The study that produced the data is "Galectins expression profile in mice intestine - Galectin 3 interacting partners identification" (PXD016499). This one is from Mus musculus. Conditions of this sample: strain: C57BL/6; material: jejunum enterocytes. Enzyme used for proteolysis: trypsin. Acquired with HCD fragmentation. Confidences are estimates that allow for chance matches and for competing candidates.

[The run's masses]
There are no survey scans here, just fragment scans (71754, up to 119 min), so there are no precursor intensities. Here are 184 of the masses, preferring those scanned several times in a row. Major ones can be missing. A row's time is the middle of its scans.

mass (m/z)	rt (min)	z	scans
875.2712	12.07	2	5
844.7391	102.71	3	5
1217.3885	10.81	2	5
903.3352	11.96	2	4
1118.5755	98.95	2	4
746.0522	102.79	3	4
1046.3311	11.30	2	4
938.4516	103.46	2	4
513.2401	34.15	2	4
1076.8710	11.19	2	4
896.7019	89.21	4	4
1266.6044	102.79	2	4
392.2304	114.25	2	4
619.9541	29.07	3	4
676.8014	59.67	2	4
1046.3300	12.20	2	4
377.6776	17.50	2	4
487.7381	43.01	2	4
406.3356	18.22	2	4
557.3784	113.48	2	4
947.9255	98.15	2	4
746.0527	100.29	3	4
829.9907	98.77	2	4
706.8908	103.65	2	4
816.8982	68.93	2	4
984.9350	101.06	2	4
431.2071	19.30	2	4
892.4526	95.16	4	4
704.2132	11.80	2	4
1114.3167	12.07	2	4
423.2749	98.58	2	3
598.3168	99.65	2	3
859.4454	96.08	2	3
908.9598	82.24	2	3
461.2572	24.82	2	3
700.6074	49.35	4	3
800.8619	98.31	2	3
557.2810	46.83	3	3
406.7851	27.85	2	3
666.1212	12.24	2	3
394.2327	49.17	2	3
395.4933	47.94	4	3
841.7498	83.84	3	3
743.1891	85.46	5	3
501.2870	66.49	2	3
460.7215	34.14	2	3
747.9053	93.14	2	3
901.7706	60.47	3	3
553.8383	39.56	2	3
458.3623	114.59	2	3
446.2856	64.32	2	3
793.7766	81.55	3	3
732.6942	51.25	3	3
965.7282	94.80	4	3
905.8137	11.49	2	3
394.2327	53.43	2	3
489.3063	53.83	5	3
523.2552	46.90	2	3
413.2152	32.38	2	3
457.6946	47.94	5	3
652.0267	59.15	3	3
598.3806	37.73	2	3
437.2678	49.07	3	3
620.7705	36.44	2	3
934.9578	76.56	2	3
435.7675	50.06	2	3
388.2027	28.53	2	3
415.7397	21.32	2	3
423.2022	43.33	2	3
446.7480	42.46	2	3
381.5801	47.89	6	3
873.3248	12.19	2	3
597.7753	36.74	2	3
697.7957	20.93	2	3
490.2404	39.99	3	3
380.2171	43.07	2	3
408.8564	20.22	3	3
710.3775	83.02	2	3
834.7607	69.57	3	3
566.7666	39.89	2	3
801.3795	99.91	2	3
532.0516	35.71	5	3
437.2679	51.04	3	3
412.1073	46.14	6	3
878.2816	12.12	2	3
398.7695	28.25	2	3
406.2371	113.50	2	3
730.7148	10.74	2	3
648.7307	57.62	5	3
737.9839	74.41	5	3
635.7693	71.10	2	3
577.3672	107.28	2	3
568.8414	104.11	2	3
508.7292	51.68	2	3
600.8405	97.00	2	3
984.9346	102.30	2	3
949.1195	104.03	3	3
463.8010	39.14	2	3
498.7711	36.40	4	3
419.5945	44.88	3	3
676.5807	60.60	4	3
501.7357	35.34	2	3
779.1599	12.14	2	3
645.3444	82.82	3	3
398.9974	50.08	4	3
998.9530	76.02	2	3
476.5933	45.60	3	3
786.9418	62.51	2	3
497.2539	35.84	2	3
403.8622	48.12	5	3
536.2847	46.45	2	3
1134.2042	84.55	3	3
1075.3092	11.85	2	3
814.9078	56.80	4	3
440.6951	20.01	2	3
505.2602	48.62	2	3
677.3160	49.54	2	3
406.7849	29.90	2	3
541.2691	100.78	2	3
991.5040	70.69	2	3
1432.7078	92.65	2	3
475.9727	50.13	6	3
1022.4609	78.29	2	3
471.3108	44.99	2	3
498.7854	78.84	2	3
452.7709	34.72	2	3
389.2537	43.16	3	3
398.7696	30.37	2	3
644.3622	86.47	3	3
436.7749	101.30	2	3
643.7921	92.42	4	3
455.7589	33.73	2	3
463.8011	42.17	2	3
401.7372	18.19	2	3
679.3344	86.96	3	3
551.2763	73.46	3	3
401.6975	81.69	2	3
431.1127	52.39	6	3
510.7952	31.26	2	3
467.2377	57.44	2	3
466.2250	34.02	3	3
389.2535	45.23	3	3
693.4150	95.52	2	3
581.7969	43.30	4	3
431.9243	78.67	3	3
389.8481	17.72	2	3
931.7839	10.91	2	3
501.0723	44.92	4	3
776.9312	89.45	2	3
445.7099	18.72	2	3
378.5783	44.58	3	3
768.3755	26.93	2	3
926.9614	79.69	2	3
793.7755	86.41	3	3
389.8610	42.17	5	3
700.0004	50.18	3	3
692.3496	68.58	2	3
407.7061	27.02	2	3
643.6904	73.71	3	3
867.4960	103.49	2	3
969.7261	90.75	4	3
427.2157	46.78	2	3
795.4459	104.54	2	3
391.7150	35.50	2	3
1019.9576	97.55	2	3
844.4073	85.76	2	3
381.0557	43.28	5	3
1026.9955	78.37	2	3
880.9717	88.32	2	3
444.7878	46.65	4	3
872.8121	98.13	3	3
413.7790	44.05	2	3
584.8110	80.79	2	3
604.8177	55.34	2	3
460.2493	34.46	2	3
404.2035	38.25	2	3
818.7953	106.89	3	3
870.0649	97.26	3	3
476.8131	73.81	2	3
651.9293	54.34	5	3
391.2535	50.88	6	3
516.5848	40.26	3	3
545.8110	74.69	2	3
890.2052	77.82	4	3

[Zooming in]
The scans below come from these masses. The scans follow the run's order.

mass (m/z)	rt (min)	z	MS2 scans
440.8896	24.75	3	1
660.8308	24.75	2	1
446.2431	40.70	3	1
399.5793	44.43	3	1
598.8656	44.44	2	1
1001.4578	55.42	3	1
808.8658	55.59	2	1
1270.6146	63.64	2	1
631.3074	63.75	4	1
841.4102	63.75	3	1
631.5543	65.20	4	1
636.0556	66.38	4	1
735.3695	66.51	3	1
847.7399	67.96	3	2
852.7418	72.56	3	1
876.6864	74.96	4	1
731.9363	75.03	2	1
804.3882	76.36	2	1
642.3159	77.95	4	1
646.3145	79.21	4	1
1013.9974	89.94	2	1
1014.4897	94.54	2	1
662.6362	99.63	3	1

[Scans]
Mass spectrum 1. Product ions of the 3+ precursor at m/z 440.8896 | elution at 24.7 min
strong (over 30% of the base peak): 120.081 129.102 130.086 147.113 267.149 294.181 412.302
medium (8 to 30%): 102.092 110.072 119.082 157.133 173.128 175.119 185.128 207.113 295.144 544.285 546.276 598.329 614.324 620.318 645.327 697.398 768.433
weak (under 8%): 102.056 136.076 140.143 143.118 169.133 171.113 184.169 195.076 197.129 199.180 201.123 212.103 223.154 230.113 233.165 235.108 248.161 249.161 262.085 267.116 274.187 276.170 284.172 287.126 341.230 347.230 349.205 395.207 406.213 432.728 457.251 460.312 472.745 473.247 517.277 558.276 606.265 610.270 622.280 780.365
Assigned peaks:
175.119	y(1)
517.277	y(4)
614.324	y(5)
472.745	y(8) 2+
546.276	y(9) 2+
230.113	b(2)
212.103	b(2)-H2O
120.081	imm F
Candidates:
1) TQFSDKPVQDR [high, 90%]

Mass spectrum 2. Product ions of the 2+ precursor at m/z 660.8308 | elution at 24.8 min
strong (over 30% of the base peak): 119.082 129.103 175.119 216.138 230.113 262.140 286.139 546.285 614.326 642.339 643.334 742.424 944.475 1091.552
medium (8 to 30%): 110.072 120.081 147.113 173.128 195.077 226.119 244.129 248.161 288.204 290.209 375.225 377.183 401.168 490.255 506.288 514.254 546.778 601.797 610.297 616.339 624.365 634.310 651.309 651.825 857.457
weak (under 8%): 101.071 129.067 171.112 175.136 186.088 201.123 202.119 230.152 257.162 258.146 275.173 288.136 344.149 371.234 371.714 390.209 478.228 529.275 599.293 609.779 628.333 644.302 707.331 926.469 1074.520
Same neutral mass as scan 1, in a different charge state and at about the same time. Shared peaks include scan 1's b(2), y(1), y(5) and y(9) 2+.
Assigned peaks:
175.119	y(1)
614.326	y(5)
742.424	y(6)
371.714	y(6) 2+
857.457	y(7)
944.475	y(8)
1091.552	y(9)
546.285	y(9) 2+
610.297	y(10) 2+
230.113	b(2)
377.183	b(3)
707.331	b(6)
926.469	y(8)-H2O
1074.520	y(9)-NH3
601.797	y(10)-NH3 2+
202.119	a(2)
651.825	parent-H2O 2+
244.129	internal-DK
478.228	internal-FSDK
101.071	imm Q
120.081	imm F
Candidates:
1) TQFSDKPVQDR [very high, 99%]

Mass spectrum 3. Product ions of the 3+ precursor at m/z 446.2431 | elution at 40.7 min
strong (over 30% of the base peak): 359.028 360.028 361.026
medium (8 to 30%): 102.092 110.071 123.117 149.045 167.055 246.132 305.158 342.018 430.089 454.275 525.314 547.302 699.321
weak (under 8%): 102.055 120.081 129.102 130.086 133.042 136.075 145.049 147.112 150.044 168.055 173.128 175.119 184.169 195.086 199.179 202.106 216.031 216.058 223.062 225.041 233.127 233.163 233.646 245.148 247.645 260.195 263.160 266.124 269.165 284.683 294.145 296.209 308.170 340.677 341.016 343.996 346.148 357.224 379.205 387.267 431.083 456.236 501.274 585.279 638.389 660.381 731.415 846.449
Assigned peaks:
147.112	y(1)
260.195	y(2)
454.275	y(4)
525.314	y(5)
263.160	y(5) 2+
638.389	y(6)
296.209	b(2)
456.236	b(3)
585.279	b(4)
699.321	b(5)
129.102	y(1)-H2O
130.086	y(1)-NH3
102.055	imm E
110.071	imm H
133.042	imm C(cam)
Candidates:
1) (+26.02)-RLC(+57.02)ENIAGHLK [moderate, 80%]

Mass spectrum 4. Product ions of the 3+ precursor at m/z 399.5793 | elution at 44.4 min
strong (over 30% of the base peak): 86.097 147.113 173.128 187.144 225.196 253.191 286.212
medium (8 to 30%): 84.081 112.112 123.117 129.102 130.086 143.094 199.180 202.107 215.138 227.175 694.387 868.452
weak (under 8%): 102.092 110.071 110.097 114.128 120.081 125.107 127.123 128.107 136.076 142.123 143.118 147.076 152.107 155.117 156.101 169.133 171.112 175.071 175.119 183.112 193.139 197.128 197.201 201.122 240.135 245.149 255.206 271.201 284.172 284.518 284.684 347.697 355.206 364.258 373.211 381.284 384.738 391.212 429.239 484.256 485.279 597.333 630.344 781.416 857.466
Assigned peaks:
147.113	y(1)
373.211	y(3)
630.344	y(5)
857.466	y(8)
429.239	y(8) 2+
227.175	b(2)
129.102	y(1)-H2O
130.086	y(1)-NH3
199.180	a(2)
84.081	imm K-NH3
86.097	imm L/I
Candidates:
1) LILGGLEKPEK [high, 95%]
Looks chimeric with: LTISSPLEAHK (3+, m/z 399.23): b(2) 215.138, y(2) 284.172, y(3) 355.206, y(5) 597.333, y(6) 694.387, y(7) 781.416, y(8) 868.452

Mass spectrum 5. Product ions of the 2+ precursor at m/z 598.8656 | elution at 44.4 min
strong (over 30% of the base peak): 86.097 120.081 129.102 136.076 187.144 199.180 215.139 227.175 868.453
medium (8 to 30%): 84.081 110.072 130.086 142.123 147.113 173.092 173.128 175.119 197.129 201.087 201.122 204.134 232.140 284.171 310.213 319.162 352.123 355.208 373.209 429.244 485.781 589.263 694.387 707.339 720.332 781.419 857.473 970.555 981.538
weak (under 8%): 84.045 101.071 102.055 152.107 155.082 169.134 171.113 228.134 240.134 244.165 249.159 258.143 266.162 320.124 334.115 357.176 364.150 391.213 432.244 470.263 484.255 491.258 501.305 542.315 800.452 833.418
The same neutral mass as scan 4, at another charge and at about the same time. Shared peaks include scan 4's b(2), y(1), y(3), y(8) and y(8) 2+.
Assigned peaks:
147.113	y(1)
373.209	y(3)
501.305	y(4)
800.452	y(7)
857.473	y(8)
429.244	y(8) 2+
970.555	y(9)
485.781	y(9) 2+
227.175	b(2)
129.102	y(1)-H2O
130.086	y(1)-NH3
258.143	y(2)-H2O
199.180	a(2)
228.134	internal-LGG
357.176	internal-GGLE
84.045	imm E-H2O
84.081	imm K-NH3
86.097	imm L/I
102.055	imm E
Candidates:
1) LILGGLEKPEK [very high, 99%]
Looks chimeric with: LTISSPLEAHK (2+, m/z 598.34): b(2) 215.139, y(2) 284.171, y(3) 355.208, y(4) 484.255, y(6) 694.387, y(7) 781.419, y(8) 868.453, y(9) 981.538

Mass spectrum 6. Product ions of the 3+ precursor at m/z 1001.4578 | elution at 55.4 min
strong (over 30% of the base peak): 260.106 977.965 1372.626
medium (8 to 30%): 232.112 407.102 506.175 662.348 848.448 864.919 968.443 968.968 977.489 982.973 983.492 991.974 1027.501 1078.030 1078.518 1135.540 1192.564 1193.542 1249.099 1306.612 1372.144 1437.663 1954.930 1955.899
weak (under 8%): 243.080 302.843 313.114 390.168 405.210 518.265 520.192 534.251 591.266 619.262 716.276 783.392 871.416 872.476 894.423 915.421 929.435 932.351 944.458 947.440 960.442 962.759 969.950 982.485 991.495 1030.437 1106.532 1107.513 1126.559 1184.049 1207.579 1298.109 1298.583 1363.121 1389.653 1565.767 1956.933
Assigned peaks:
405.210	y(3)
534.251	y(4)
662.348	y(5)
848.448	y(7)
977.489	y(8)
1106.532	y(9)
1207.579	y(10)
1437.663	y(12)
1565.767	y(13)
783.392	y(13) 2+
864.919	y(14) 2+
929.435	y(15) 2+
1954.930	y(16)
977.965	y(16) 2+
1027.501	y(17) 2+
1078.030	y(18) 2+
1135.540	y(19) 2+
1192.564	y(20) 2+
1249.099	y(21) 2+
1306.612	y(22) 2+
871.416	y(22) 3+
1372.144	y(23) 2+
968.443	y(24) 3+
260.106	b(2)
506.175	b(4)
619.262	b(5)
968.968	y(16)-H2O 2+
1184.049	y(20)-NH3 2+
1298.109	y(22)-NH3 2+
1363.121	y(23)-H2O 2+
716.276	b(6)-NH3
932.351	b(8)-NH3
1030.437	b(9)-H2O
232.112	a(2)
591.266	a(5)
390.168	internal-PEY
407.102	internal-C(+57.02)MD
518.265	internal-PEYK
520.192	internal-C(+57.02)MDL
Candidates:
1) VC(+57.02)MDLNDTVPEYKETTEESVKETER [very high, 99%]

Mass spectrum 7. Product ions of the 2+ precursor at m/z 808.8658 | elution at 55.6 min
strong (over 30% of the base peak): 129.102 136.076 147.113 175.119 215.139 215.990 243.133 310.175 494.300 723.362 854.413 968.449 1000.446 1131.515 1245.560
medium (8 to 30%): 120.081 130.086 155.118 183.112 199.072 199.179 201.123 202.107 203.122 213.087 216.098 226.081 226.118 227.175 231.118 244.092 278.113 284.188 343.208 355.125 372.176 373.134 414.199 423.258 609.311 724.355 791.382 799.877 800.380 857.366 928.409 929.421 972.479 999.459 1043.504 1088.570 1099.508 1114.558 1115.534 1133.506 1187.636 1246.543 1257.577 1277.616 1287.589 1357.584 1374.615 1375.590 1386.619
Assigned peaks:
147.113	y(1)
310.175	y(2)
423.258	y(3)
494.300	y(4)
723.362	y(6)
854.413	y(7)
968.449	y(8)
1131.515	y(9)
1245.560	y(10)
1374.615	y(11)
243.133	b(2)
372.176	b(3)
129.102	y(1)-H2O
130.086	y(1)-NH3
1357.584	y(11)-NH3
215.139	a(2)
216.098	internal-EN-CO
226.081	internal-EN-H2O
244.092	internal-EN
278.113	internal-NY
355.125	internal-EEN-H2O
373.134	internal-EEN
414.199	internal-NDAL
136.076	imm Y
Candidates:
1) LEENYNMNDALYK [very high, 99%]

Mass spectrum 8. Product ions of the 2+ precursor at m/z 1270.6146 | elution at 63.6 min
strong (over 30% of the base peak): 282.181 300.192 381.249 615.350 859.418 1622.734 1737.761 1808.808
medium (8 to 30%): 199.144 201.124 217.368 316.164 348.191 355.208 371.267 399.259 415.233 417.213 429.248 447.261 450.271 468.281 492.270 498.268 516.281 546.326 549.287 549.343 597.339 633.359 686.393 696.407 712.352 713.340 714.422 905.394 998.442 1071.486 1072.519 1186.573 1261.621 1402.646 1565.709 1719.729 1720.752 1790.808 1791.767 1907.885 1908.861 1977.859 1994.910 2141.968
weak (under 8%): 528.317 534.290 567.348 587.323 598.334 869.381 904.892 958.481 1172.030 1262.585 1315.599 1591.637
Assigned peaks:
355.208	y(3)
492.270	y(4)
549.287	y(5)
712.352	y(6)
859.418	y(7)
958.481	y(8)
1072.519	y(9)
1186.573	y(10)
1315.599	y(11)
1402.646	y(12)
1565.709	y(13)
1622.734	y(14)
1737.761	y(15)
869.381	y(15) 2+
1808.808	y(16)
904.892	y(16) 2+
1907.885	y(17)
1994.910	y(18)
2141.968	y(19)
1071.486	y(19) 2+
199.144	b(2)
300.192	b(3)
399.259	b(4)
546.326	b(5)
633.359	b(6)
201.124	y(2)-NH3
1719.729	y(15)-H2O
1720.752	y(15)-NH3
1791.767	y(16)-NH3
1977.859	y(18)-NH3
282.181	b(3)-H2O
381.249	b(4)-H2O
528.317	b(5)-H2O
615.350	b(6)-H2O
714.422	b(7)-H2O
371.267	a(4)
1261.621	parent-H2O 2+
348.191	internal-TVF
447.261	internal-VTVF
905.394	y(16) 2+ 13C
Candidates:
1) VVTVFSVADGYSENNVFYGHHAK [very high, 99%]

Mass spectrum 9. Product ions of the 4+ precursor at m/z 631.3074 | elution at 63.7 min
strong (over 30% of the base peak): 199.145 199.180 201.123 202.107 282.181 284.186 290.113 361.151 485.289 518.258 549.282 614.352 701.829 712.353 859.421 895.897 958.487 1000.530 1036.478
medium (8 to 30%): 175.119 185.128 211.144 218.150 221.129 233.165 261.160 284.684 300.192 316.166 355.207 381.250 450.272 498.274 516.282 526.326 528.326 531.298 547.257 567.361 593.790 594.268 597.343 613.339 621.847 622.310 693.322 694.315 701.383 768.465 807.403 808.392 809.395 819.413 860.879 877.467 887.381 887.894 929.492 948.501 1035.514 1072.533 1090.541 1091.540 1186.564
Compared with scan 8, this peptide measures about 18.01 Da lighter. The peaks in common include scan 8's b(3), y(3), y(5), y(6), y(7), y(8), y(9) and y(10). Moved by the same mass, divided by the ion's charge: scan 8's y(16) 2+ to 895.897.
Assigned peaks:
218.150	y(2)
355.207	y(3)
549.282	y(5)
712.353	y(6)
859.421	y(7)
958.487	y(8)
1072.533	y(9)
1186.564	y(10)
593.790	y(10) 2+
701.829	y(12) 2+
895.897	y(16) 2+
808.392	y(22) 3+
199.145	b(2)
300.192	b(3)
201.123	y(2)-NH3
693.322	y(12)-NH3 2+
887.381	y(16)-NH3 2+
282.181	b(3)-H2O
381.250	b(4)-H2O
Candidates:
1) VVTVFSVAD(-18.01)GYSENNVFYGHHAK [moderate, 70%]
2) VVTVFS(-18.01)VADGYSENNVFYGHHAK [very low, 10%]

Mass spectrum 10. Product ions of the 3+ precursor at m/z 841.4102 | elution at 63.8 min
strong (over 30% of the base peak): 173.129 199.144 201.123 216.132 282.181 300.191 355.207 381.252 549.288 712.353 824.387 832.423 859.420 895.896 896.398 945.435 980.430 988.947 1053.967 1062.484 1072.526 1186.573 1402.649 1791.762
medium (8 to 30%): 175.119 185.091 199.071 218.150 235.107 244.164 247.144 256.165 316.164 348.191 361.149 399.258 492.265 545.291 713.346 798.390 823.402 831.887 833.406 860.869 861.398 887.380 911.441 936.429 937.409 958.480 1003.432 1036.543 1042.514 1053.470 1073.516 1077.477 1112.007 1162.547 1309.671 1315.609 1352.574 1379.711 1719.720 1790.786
Compared with scan 8, this peptide measures about 18.01 Da lighter. Recurring here: scan 8's y(5), y(6), y(7), y(8), y(9), y(10), y(11) and y(12). Moved by the same mass, divided by the ion's charge: scan 8's y(15) to 1719.720, y(16) to 1790.786, y(16) 2+ to 895.896, y(19) 2+ to 1062.484.
Assigned peaks:
218.150	y(2)
355.207	y(3)
492.265	y(4)
549.288	y(5)
712.353	y(6)
859.420	y(7)
958.480	y(8)
1072.526	y(9)
1186.573	y(10)
1315.609	y(11)
1402.649	y(12)
1719.720	y(15)
1790.786	y(16)
895.896	y(16) 2+
945.435	y(17) 2+
988.947	y(18) 2+
1062.484	y(19) 2+
1112.007	y(20) 2+
1162.547	y(21) 2+
199.144	b(2)
300.191	b(3)
399.258	b(4)
201.123	y(2)-NH3
887.380	y(16)-NH3 2+
936.429	y(17)-H2O 2+
980.430	y(18)-NH3 2+
1053.470	y(19)-H2O 2+
1053.967	y(19)-NH3 2+
282.181	b(3)-H2O
381.252	b(4)-H2O
235.107	internal-FS
247.144	internal-VF
348.191	internal-TVF
896.398	y(16) 2+ 13C
Candidates:
1) VVTVFSVAD(-18.01)GYSENNVFYGHHAK [high, 85%]

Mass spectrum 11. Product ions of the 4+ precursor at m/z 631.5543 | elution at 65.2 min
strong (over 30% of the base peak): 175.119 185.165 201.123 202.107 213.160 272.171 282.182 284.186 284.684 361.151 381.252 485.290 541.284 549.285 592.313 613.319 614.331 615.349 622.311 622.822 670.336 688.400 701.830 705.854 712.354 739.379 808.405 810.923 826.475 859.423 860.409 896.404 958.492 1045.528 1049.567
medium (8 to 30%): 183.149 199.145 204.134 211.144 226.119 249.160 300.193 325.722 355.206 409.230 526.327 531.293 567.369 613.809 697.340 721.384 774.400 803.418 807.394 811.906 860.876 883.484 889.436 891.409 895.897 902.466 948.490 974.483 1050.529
Assigned peaks: nothing assigned
Candidates: unidentified

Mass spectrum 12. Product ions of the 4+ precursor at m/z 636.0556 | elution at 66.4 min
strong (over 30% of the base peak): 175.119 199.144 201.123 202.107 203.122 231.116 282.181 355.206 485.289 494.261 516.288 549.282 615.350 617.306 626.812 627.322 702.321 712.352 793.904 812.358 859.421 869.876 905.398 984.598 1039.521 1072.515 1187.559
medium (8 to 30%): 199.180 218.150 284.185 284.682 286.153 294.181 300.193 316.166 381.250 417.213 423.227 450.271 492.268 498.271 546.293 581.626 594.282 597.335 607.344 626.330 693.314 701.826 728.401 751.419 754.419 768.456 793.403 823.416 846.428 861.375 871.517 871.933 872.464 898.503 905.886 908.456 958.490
Compared with scan 8, the neutral mass is about 0.98 Da heavier. Shared peaks include that scan's b(2), b(3), y(3), y(4), y(6), y(7) and y(8). Shifted by that mass, divided by the ion's charge: that scan's y(10) to 1187.559, y(15) 2+ to 869.876, y(16) 2+ to 905.398.
Assigned peaks:
218.150	y(2)
355.206	y(3)
492.268	y(4)
712.352	y(6)
859.421	y(7)
958.490	y(8)
1187.559	y(10)
594.282	y(10) 2+
702.321	y(12) 2+
812.358	y(14) 2+
869.876	y(15) 2+
905.398	y(16) 2+
199.144	b(2)
300.193	b(3)
201.123	y(2)-NH3
693.314	y(12)-H2O 2+
282.181	b(3)-H2O
381.250	b(4)-H2O
615.350	b(6)-H2O
Candidates:
1) VVTVFSVADGYSEN(+0.98)NVFYGHHAK [low, 55%]
2) VVTVFSVADGYSENN(+0.98)VFYGHHAK [low, 45%]

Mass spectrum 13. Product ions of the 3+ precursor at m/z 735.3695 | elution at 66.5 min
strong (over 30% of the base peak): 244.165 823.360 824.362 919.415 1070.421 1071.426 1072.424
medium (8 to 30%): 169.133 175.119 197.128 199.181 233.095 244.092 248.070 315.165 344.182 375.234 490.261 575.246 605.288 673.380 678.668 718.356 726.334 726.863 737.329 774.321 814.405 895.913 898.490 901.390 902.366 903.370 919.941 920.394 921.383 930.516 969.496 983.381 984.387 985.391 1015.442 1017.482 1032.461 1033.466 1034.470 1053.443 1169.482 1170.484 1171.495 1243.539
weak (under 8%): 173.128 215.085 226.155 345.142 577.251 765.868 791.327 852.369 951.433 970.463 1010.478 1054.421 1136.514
Assigned peaks:
244.165	y(2)
898.490	y(8)
1017.482	y(18) 2+
678.668	y(18) 3+
814.405	b(8)
226.155	y(2)-H2O
Candidates:
1) GLPVGMQMHAFHPIDSLEPK [low, 60%]
Looks chimeric with: MTVNESEQLVSC(+57.02)SMDDTVR (3+, m/z 734.32): y(1) 175.119, b(2) 233.095, y(3) 375.234, y(4) 490.261, b(5) 575.246, y(5) 605.288, b(7) 791.327, y(7) 823.360, b(9) 1032.461, y(9) 1070.421

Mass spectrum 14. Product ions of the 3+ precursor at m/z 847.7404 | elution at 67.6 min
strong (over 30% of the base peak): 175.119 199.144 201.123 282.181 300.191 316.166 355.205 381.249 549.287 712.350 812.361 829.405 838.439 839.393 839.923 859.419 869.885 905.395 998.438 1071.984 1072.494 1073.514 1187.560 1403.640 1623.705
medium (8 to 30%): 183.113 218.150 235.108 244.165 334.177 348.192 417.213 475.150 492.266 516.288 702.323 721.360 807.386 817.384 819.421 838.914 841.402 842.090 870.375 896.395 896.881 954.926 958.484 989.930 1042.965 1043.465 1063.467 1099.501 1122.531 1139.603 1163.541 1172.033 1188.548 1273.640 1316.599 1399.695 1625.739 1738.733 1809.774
Against scan 8, this peptide measures about 0.98 Da heavier. The peaks in common include scan 8's b(2), b(3), y(3), y(4), y(5), y(6), y(7) and y(8). Shifted by that mass: that scan's y(9) to 1073.514, y(10) to 1187.560, y(11) to 1316.599, y(12) to 1403.640, y(14) to 1623.705.
Assigned peaks:
218.150	y(2)
355.205	y(3)
492.266	y(4)
549.287	y(5)
712.350	y(6)
859.419	y(7)
958.484	y(8)
1073.514	y(9)
1187.560	y(10)
1316.599	y(11)
1403.640	y(12)
702.323	y(12) 2+
1623.705	y(14)
812.361	y(14) 2+
1738.733	y(15)
869.885	y(15) 2+
1809.774	y(16)
905.395	y(16) 2+
954.926	y(17) 2+
998.438	y(18) 2+
1071.984	y(19) 2+
1172.033	y(21) 2+
199.144	b(2)
300.191	b(3)
201.123	y(2)-NH3
896.395	y(16)-H2O 2+
896.881	y(16)-NH3 2+
989.930	y(18)-NH3 2+
1063.467	y(19)-NH3 2+
1163.541	y(21)-NH3 2+
282.181	b(3)-H2O
381.249	b(4)-H2O
235.108	internal-FS
316.166	internal-VFS-H2O
334.177	internal-VFS
348.192	internal-TVF
1072.494	y(19) 2+ 13C
Candidates:
1) VVTVFSVADGYSENN(+0.98)VFYGHHAK [high, 95%]

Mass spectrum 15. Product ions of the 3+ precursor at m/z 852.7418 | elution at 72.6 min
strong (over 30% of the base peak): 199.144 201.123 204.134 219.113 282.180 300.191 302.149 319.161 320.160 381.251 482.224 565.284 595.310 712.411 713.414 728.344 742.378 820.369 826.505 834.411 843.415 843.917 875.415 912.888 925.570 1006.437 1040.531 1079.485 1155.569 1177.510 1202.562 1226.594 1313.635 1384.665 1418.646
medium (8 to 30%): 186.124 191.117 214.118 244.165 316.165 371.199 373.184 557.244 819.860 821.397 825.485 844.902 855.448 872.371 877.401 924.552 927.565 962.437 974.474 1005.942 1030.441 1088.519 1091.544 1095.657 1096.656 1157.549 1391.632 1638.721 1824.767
Relative to scan 8, this peptide measures about 15.99 Da heavier. Recurring here: that scan's b(2) and b(3). Moved by the same mass: that scan's y(3) to 371.199, y(5) to 565.284, y(6) to 728.344, y(7) to 875.415, y(8) to 974.474.
Assigned peaks:
371.199	y(3)
565.284	y(5)
728.344	y(6)
875.415	y(7)
974.474	y(8)
1088.519	y(9)
1202.562	y(10)
1418.646	y(12)
1638.721	y(14)
819.860	y(14) 2+
1824.767	y(16)
912.888	y(16) 2+
962.437	y(17) 2+
1005.942	y(18) 2+
1079.485	y(19) 2+
199.144	b(2)
300.191	b(3)
201.123	y(2)-NH3
282.180	b(3)-H2O
381.251	b(4)-H2O
820.369	y(14) 2+ 13C
1006.437	y(18) 2+ 13C
Candidates:
1) VVTVFSVADGYSENNVFYGHH(+15.99)AK [moderate, 70%]
2) VVTVFSVADGYSENNVFYGH(+15.99)HAK [very low, 5%]

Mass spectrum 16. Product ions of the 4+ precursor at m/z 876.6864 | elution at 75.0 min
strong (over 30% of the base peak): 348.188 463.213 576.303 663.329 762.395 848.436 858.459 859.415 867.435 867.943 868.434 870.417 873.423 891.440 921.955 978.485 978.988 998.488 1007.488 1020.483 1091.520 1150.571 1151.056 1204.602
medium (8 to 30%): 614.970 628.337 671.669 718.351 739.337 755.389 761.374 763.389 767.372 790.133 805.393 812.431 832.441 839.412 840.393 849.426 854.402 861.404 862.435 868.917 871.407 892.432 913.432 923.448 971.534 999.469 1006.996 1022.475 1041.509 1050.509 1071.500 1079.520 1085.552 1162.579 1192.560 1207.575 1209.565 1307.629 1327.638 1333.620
Assigned peaks:
348.188	y(4)
463.213	y(5)
576.303	y(6)
663.329	y(7)
762.395	y(8)
891.440	y(9)
1020.483	y(10)
1091.520	y(11)
1204.602	y(12)
848.436	b(16) 2+
921.955	b(17) 2+
614.970	b(17) 3+
978.485	b(18) 2+
1006.996	b(19) 2+
671.669	b(19) 3+
1050.509	b(20) 2+
1150.571	b(22) 2+
767.372	b(22) 3+
873.423	y(9)-H2O
913.432	b(17)-NH3 2+
998.488	b(19)-NH3 2+
1041.509	b(20)-H2O 2+
978.988	b(18) 2+ 13C
1007.488	b(19) 2+ 13C
Candidates:
1) TIGTKPVAHIDQFTADM(+15.99)LGSAELAEEVSLN(+0.98)GSGK [high, 85%]

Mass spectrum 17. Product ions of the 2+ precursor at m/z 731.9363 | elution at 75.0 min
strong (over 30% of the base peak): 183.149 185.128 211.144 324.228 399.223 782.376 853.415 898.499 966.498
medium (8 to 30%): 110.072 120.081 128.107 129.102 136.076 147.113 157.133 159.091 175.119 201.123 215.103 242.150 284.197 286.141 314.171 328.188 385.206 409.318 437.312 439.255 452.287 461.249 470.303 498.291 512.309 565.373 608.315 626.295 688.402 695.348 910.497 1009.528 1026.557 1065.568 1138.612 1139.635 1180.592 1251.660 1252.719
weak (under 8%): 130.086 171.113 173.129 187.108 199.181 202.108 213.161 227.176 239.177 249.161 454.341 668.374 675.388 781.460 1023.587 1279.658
Assigned peaks:
175.119	y(1)
898.499	y(8)
1026.557	y(9)
1139.635	y(10)
1252.719	y(11)
675.388	y(12) 2+
211.144	b(2)
324.228	b(3)
437.312	b(4)
565.373	b(5)
328.188	y(6)-NH3 2+
1009.528	y(9)-NH3
183.149	a(2)
409.318	a(4)
385.206	internal-TPVS
452.287	internal-PLLQ
Candidates:
1) LPLLQPETPVSLR [very high, 99%]
Looks chimeric with: LAVDVIASSFGQTR (2+, m/z 732.40): b(2) 185.128, b(3) 284.197, b(4) 399.223, y(4) 461.249, b(5) 498.291, y(5) 608.315, y(6) 695.348, y(7) 782.376, y(8) 853.415, y(9) 966.498, y(10) 1065.568, y(11) 1180.592, y(12) 1279.658

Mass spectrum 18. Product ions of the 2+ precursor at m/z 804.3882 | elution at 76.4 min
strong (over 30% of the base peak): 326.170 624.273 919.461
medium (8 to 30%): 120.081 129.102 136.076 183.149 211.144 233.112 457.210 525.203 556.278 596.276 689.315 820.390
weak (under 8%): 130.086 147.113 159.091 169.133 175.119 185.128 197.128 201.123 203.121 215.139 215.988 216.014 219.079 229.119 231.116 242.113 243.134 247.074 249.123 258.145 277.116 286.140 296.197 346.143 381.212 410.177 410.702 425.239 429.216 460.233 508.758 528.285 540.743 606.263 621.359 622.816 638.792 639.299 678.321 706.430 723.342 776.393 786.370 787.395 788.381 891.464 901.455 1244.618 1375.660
Assigned peaks:
233.112	y(2)
689.315	y(6)
788.381	y(7)
410.177	b(4)
525.203	b(5)
624.273	b(6)
820.390	b(8)
410.702	b(8) 2+
919.461	b(9)
460.233	b(9) 2+
508.758	b(10) 2+
1244.618	b(12)
622.816	b(12) 2+
1375.660	b(13)
346.143	y(3)-H2O
606.263	b(6)-H2O
901.455	b(9)-H2O
596.276	a(6)
891.464	a(9)
169.133	internal-VP-CO
183.149	internal-PL-CO
197.128	internal-VP
201.123	internal-LD-CO
203.121	internal-MV-CO
211.144	internal-PL
219.079	internal-DM-CO
229.119	internal-LD
231.116	internal-MV
247.074	internal-DM
296.197	internal-VPV
326.170	internal-PLD
425.239	internal-VPLD
457.210	internal-PLDM
556.278	internal-PLDMV
621.359	internal-PVVPLD
Candidates:
1) GSQHDVPVVPLDMVD [very high, 99%]

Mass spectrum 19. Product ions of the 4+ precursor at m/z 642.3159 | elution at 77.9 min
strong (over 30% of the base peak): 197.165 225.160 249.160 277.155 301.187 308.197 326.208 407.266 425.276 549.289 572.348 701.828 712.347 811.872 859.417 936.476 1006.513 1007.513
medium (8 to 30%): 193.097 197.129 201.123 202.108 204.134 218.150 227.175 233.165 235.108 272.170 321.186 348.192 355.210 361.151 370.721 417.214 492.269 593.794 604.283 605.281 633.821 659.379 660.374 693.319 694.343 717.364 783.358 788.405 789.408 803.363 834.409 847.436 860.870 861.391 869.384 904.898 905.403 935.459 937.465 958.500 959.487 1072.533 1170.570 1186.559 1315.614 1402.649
Compared with scan 8, the neutral mass is about 26.02 Da heavier. The peaks in common include that scan's y(6), y(7), y(8), y(9), y(11), y(12), y(15) 2+ and y(16) 2+. Shifted by that mass: scan 8's b(2) to 225.160, b(3) to 326.208, b(4) to 425.276, b(5) to 572.348, b(6) to 659.379.
Assigned peaks:
218.150	y(2)
355.210	y(3)
492.269	y(4)
549.289	y(5)
712.347	y(6)
859.417	y(7)
958.500	y(8)
1072.533	y(9)
593.794	y(10) 2+
1315.614	y(11)
1402.649	y(12)
701.828	y(12) 2+
783.358	y(13) 2+
811.872	y(14) 2+
869.384	y(15) 2+
904.898	y(16) 2+
225.160	b(2)
326.208	b(3)
425.276	b(4)
572.348	b(5)
659.379	b(6)
201.123	y(2)-NH3
693.319	y(12)-NH3 2+
803.363	y(14)-NH3 2+
860.870	y(15)-NH3 2+
308.197	b(3)-H2O
407.266	b(4)-H2O
197.165	a(2)
235.108	internal-FS
348.192	internal-TVF
905.403	y(16) 2+ 13C
Candidates:
1) (+26.02)-VVTVFSVADGYSENNVFYGHHAK [high, 90%]

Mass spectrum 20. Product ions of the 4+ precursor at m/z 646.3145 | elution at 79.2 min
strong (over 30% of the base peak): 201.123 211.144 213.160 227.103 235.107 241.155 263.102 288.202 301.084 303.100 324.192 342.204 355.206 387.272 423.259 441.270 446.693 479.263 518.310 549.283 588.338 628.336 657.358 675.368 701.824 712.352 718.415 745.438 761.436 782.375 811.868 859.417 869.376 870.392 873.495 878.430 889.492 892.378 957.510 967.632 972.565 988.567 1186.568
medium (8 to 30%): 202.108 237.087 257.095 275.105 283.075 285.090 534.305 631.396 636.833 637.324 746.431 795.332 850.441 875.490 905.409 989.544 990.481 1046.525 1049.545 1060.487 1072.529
Compared with scan 8, this peptide measures about 42.01 Da heavier. Shared peaks include scan 8's y(3), y(5), y(6), y(7), y(9), y(10) and y(15) 2+. Moved by the same mass: scan 8's b(2) to 241.155, b(3) to 342.204, b(4) to 441.270, b(5) to 588.338, b(6) to 675.368.
Assigned peaks:
355.206	y(3)
549.283	y(5)
712.352	y(6)
859.417	y(7)
1072.529	y(9)
1186.568	y(10)
701.824	y(12) 2+
811.868	y(14) 2+
869.376	y(15) 2+
241.155	b(2)
342.204	b(3)
441.270	b(4)
588.338	b(5)
675.368	b(6)
201.123	y(2)-NH3
324.192	b(3)-H2O
423.259	b(4)-H2O
657.358	b(6)-H2O
213.160	a(2)
Candidates:
1) (+42.01)-VVTVFSVADGYSENNVFYGHHAK [high, 90%]

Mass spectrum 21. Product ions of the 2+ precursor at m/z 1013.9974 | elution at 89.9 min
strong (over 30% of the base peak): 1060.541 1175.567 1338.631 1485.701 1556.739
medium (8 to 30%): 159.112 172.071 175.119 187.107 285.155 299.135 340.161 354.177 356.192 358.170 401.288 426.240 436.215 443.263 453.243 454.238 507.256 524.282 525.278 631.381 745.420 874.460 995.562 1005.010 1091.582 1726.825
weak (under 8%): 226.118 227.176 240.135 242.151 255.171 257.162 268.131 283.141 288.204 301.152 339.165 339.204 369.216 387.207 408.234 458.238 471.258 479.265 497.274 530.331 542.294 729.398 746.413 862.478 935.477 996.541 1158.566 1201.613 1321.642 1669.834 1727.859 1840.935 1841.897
Assigned peaks:
175.119	y(1)
288.204	y(2)
401.288	y(3)
530.331	y(4)
631.381	y(5)
745.420	y(6)
874.460	y(7)
1060.541	y(8)
1175.567	y(9)
1338.631	y(10)
1485.701	y(11)
1556.739	y(12)
1669.834	y(13)
1726.825	y(14)
187.107	b(2)
301.152	b(3)
358.170	b(4)
471.258	b(5)
542.294	b(6)
283.141	b(3)-H2O
340.161	b(4)-H2O
453.243	b(5)-H2O
524.282	b(6)-H2O
159.112	a(2)
443.263	a(5)
172.071	internal-NG
227.176	internal-LI
242.151	internal-GLA
285.155	internal-NGL
356.192	internal-NGLA
Candidates:
1) SVNGLAFYDWENTELIR [very high, 99%]

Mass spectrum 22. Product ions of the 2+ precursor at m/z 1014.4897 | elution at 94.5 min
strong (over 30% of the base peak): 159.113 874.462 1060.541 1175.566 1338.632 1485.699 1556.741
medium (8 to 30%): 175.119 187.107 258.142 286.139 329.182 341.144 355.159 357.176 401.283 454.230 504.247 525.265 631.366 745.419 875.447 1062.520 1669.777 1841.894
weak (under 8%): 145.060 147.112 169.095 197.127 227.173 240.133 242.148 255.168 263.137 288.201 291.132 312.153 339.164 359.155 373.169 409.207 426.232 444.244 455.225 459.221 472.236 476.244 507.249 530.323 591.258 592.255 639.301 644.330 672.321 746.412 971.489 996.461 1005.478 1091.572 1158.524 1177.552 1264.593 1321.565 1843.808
Relative to scan 21, this peptide measures about 0.98 Da heavier. Shared peaks include that scan's y(4), y(6), y(7), y(8), y(9), y(10), y(11) and y(12). Shifted by that mass: scan 21's b(4) to 359.155, b(5) to 472.236.
Assigned peaks:
175.119	y(1)
288.201	y(2)
401.283	y(3)
530.323	y(4)
745.419	y(6)
874.462	y(7)
1060.541	y(8)
1175.566	y(9)
1338.632	y(10)
1485.699	y(11)
1556.741	y(12)
187.107	b(2)
359.155	b(4)
472.236	b(5)
169.095	b(2)-H2O
341.144	b(4)-H2O
454.230	b(5)-H2O
525.265	b(6)-H2O
159.113	a(2)
444.244	a(5)
1005.478	parent-H2O 2+
227.173	internal-LI
242.148	internal-GLA
286.139	internal-N(+0.98)GL
357.176	internal-N(+0.98)GLA
Candidates:
1) SVN(+0.98)GLAFYDWENTELIR [very high, 98%]

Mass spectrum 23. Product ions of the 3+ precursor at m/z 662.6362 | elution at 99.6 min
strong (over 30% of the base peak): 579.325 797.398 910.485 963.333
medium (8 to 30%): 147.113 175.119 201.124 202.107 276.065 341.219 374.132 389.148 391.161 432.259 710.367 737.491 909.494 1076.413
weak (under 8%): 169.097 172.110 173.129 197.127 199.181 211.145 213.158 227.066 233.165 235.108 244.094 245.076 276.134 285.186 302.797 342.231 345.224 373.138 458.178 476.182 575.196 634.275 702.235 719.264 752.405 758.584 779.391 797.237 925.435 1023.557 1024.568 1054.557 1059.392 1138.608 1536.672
Assigned peaks:
175.119	y(1)
345.224	y(3)
432.259	y(4)
579.325	y(5)
710.367	y(6)
797.398	y(7)
910.485	y(8)
1023.557	y(9)
1138.608	y(10)
276.065	b(2)
389.148	b(3)
476.182	b(4)
719.264	b(6)
963.333	b(8)
1076.413	b(9)
779.391	y(7)-H2O
458.178	b(4)-H2O
702.235	b(6)-NH3
1059.392	b(9)-NH3
173.129	internal-LS-CO
201.124	internal-LS
227.066	internal-ED-H2O
235.108	internal-FS
244.094	internal-NE
245.076	internal-ED
373.138	internal-NEE
1024.568	y(9) 13C
Candidates:
1) C(+57.02)DLSNEEDILSMFSAVR [very high, 99%]

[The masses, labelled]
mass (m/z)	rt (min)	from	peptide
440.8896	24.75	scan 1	TQFSDKPVQDR
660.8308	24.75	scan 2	TQFSDKPVQDR
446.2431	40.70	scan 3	(+26.02)-RLC(+57.02)ENIAGHLK (uncertain)
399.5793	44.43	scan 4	LILGGLEKPEK
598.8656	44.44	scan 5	LILGGLEKPEK
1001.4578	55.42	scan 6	VC(+57.02)MDLNDTVPEYKETTEESVKETER
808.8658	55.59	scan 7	LEENYNMNDALYK
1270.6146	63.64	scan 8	VVTVFSVADGYSENNVFYGHHAK
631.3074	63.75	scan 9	VVTVFSVAD(-18.01)GYSENNVFYGHHAK (uncertain)
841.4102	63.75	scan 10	VVTVFSVAD(-18.01)GYSENNVFYGHHAK
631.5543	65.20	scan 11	not assigned
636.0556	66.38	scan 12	VVTVFSVADGYSEN(+0.98)NVFYGHHAK (site uncertain)
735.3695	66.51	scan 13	GLPVGMQMHAFHPIDSLEPK (uncertain)
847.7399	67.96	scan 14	VVTVFSVADGYSENN(+0.98)VFYGHHAK
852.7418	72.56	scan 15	VVTVFSVADGYSENNVFYGHH(+15.99)AK (uncertain)
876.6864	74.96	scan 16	TIGTKPVAHIDQFTADM(+15.99)LGSAELAEEVSLN(+0.98)GSGK
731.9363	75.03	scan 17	LPLLQPETPVSLR
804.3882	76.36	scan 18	GSQHDVPVVPLDMVD
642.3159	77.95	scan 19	(+26.02)-VVTVFSVADGYSENNVFYGHHAK
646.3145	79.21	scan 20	(+42.01)-VVTVFSVADGYSENNVFYGHHAK
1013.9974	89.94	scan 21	SVNGLAFYDWENTELIR
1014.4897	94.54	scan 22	SVN(+0.98)GLAFYDWENTELIR
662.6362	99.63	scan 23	C(+57.02)DLSNEEDILSMFSAVR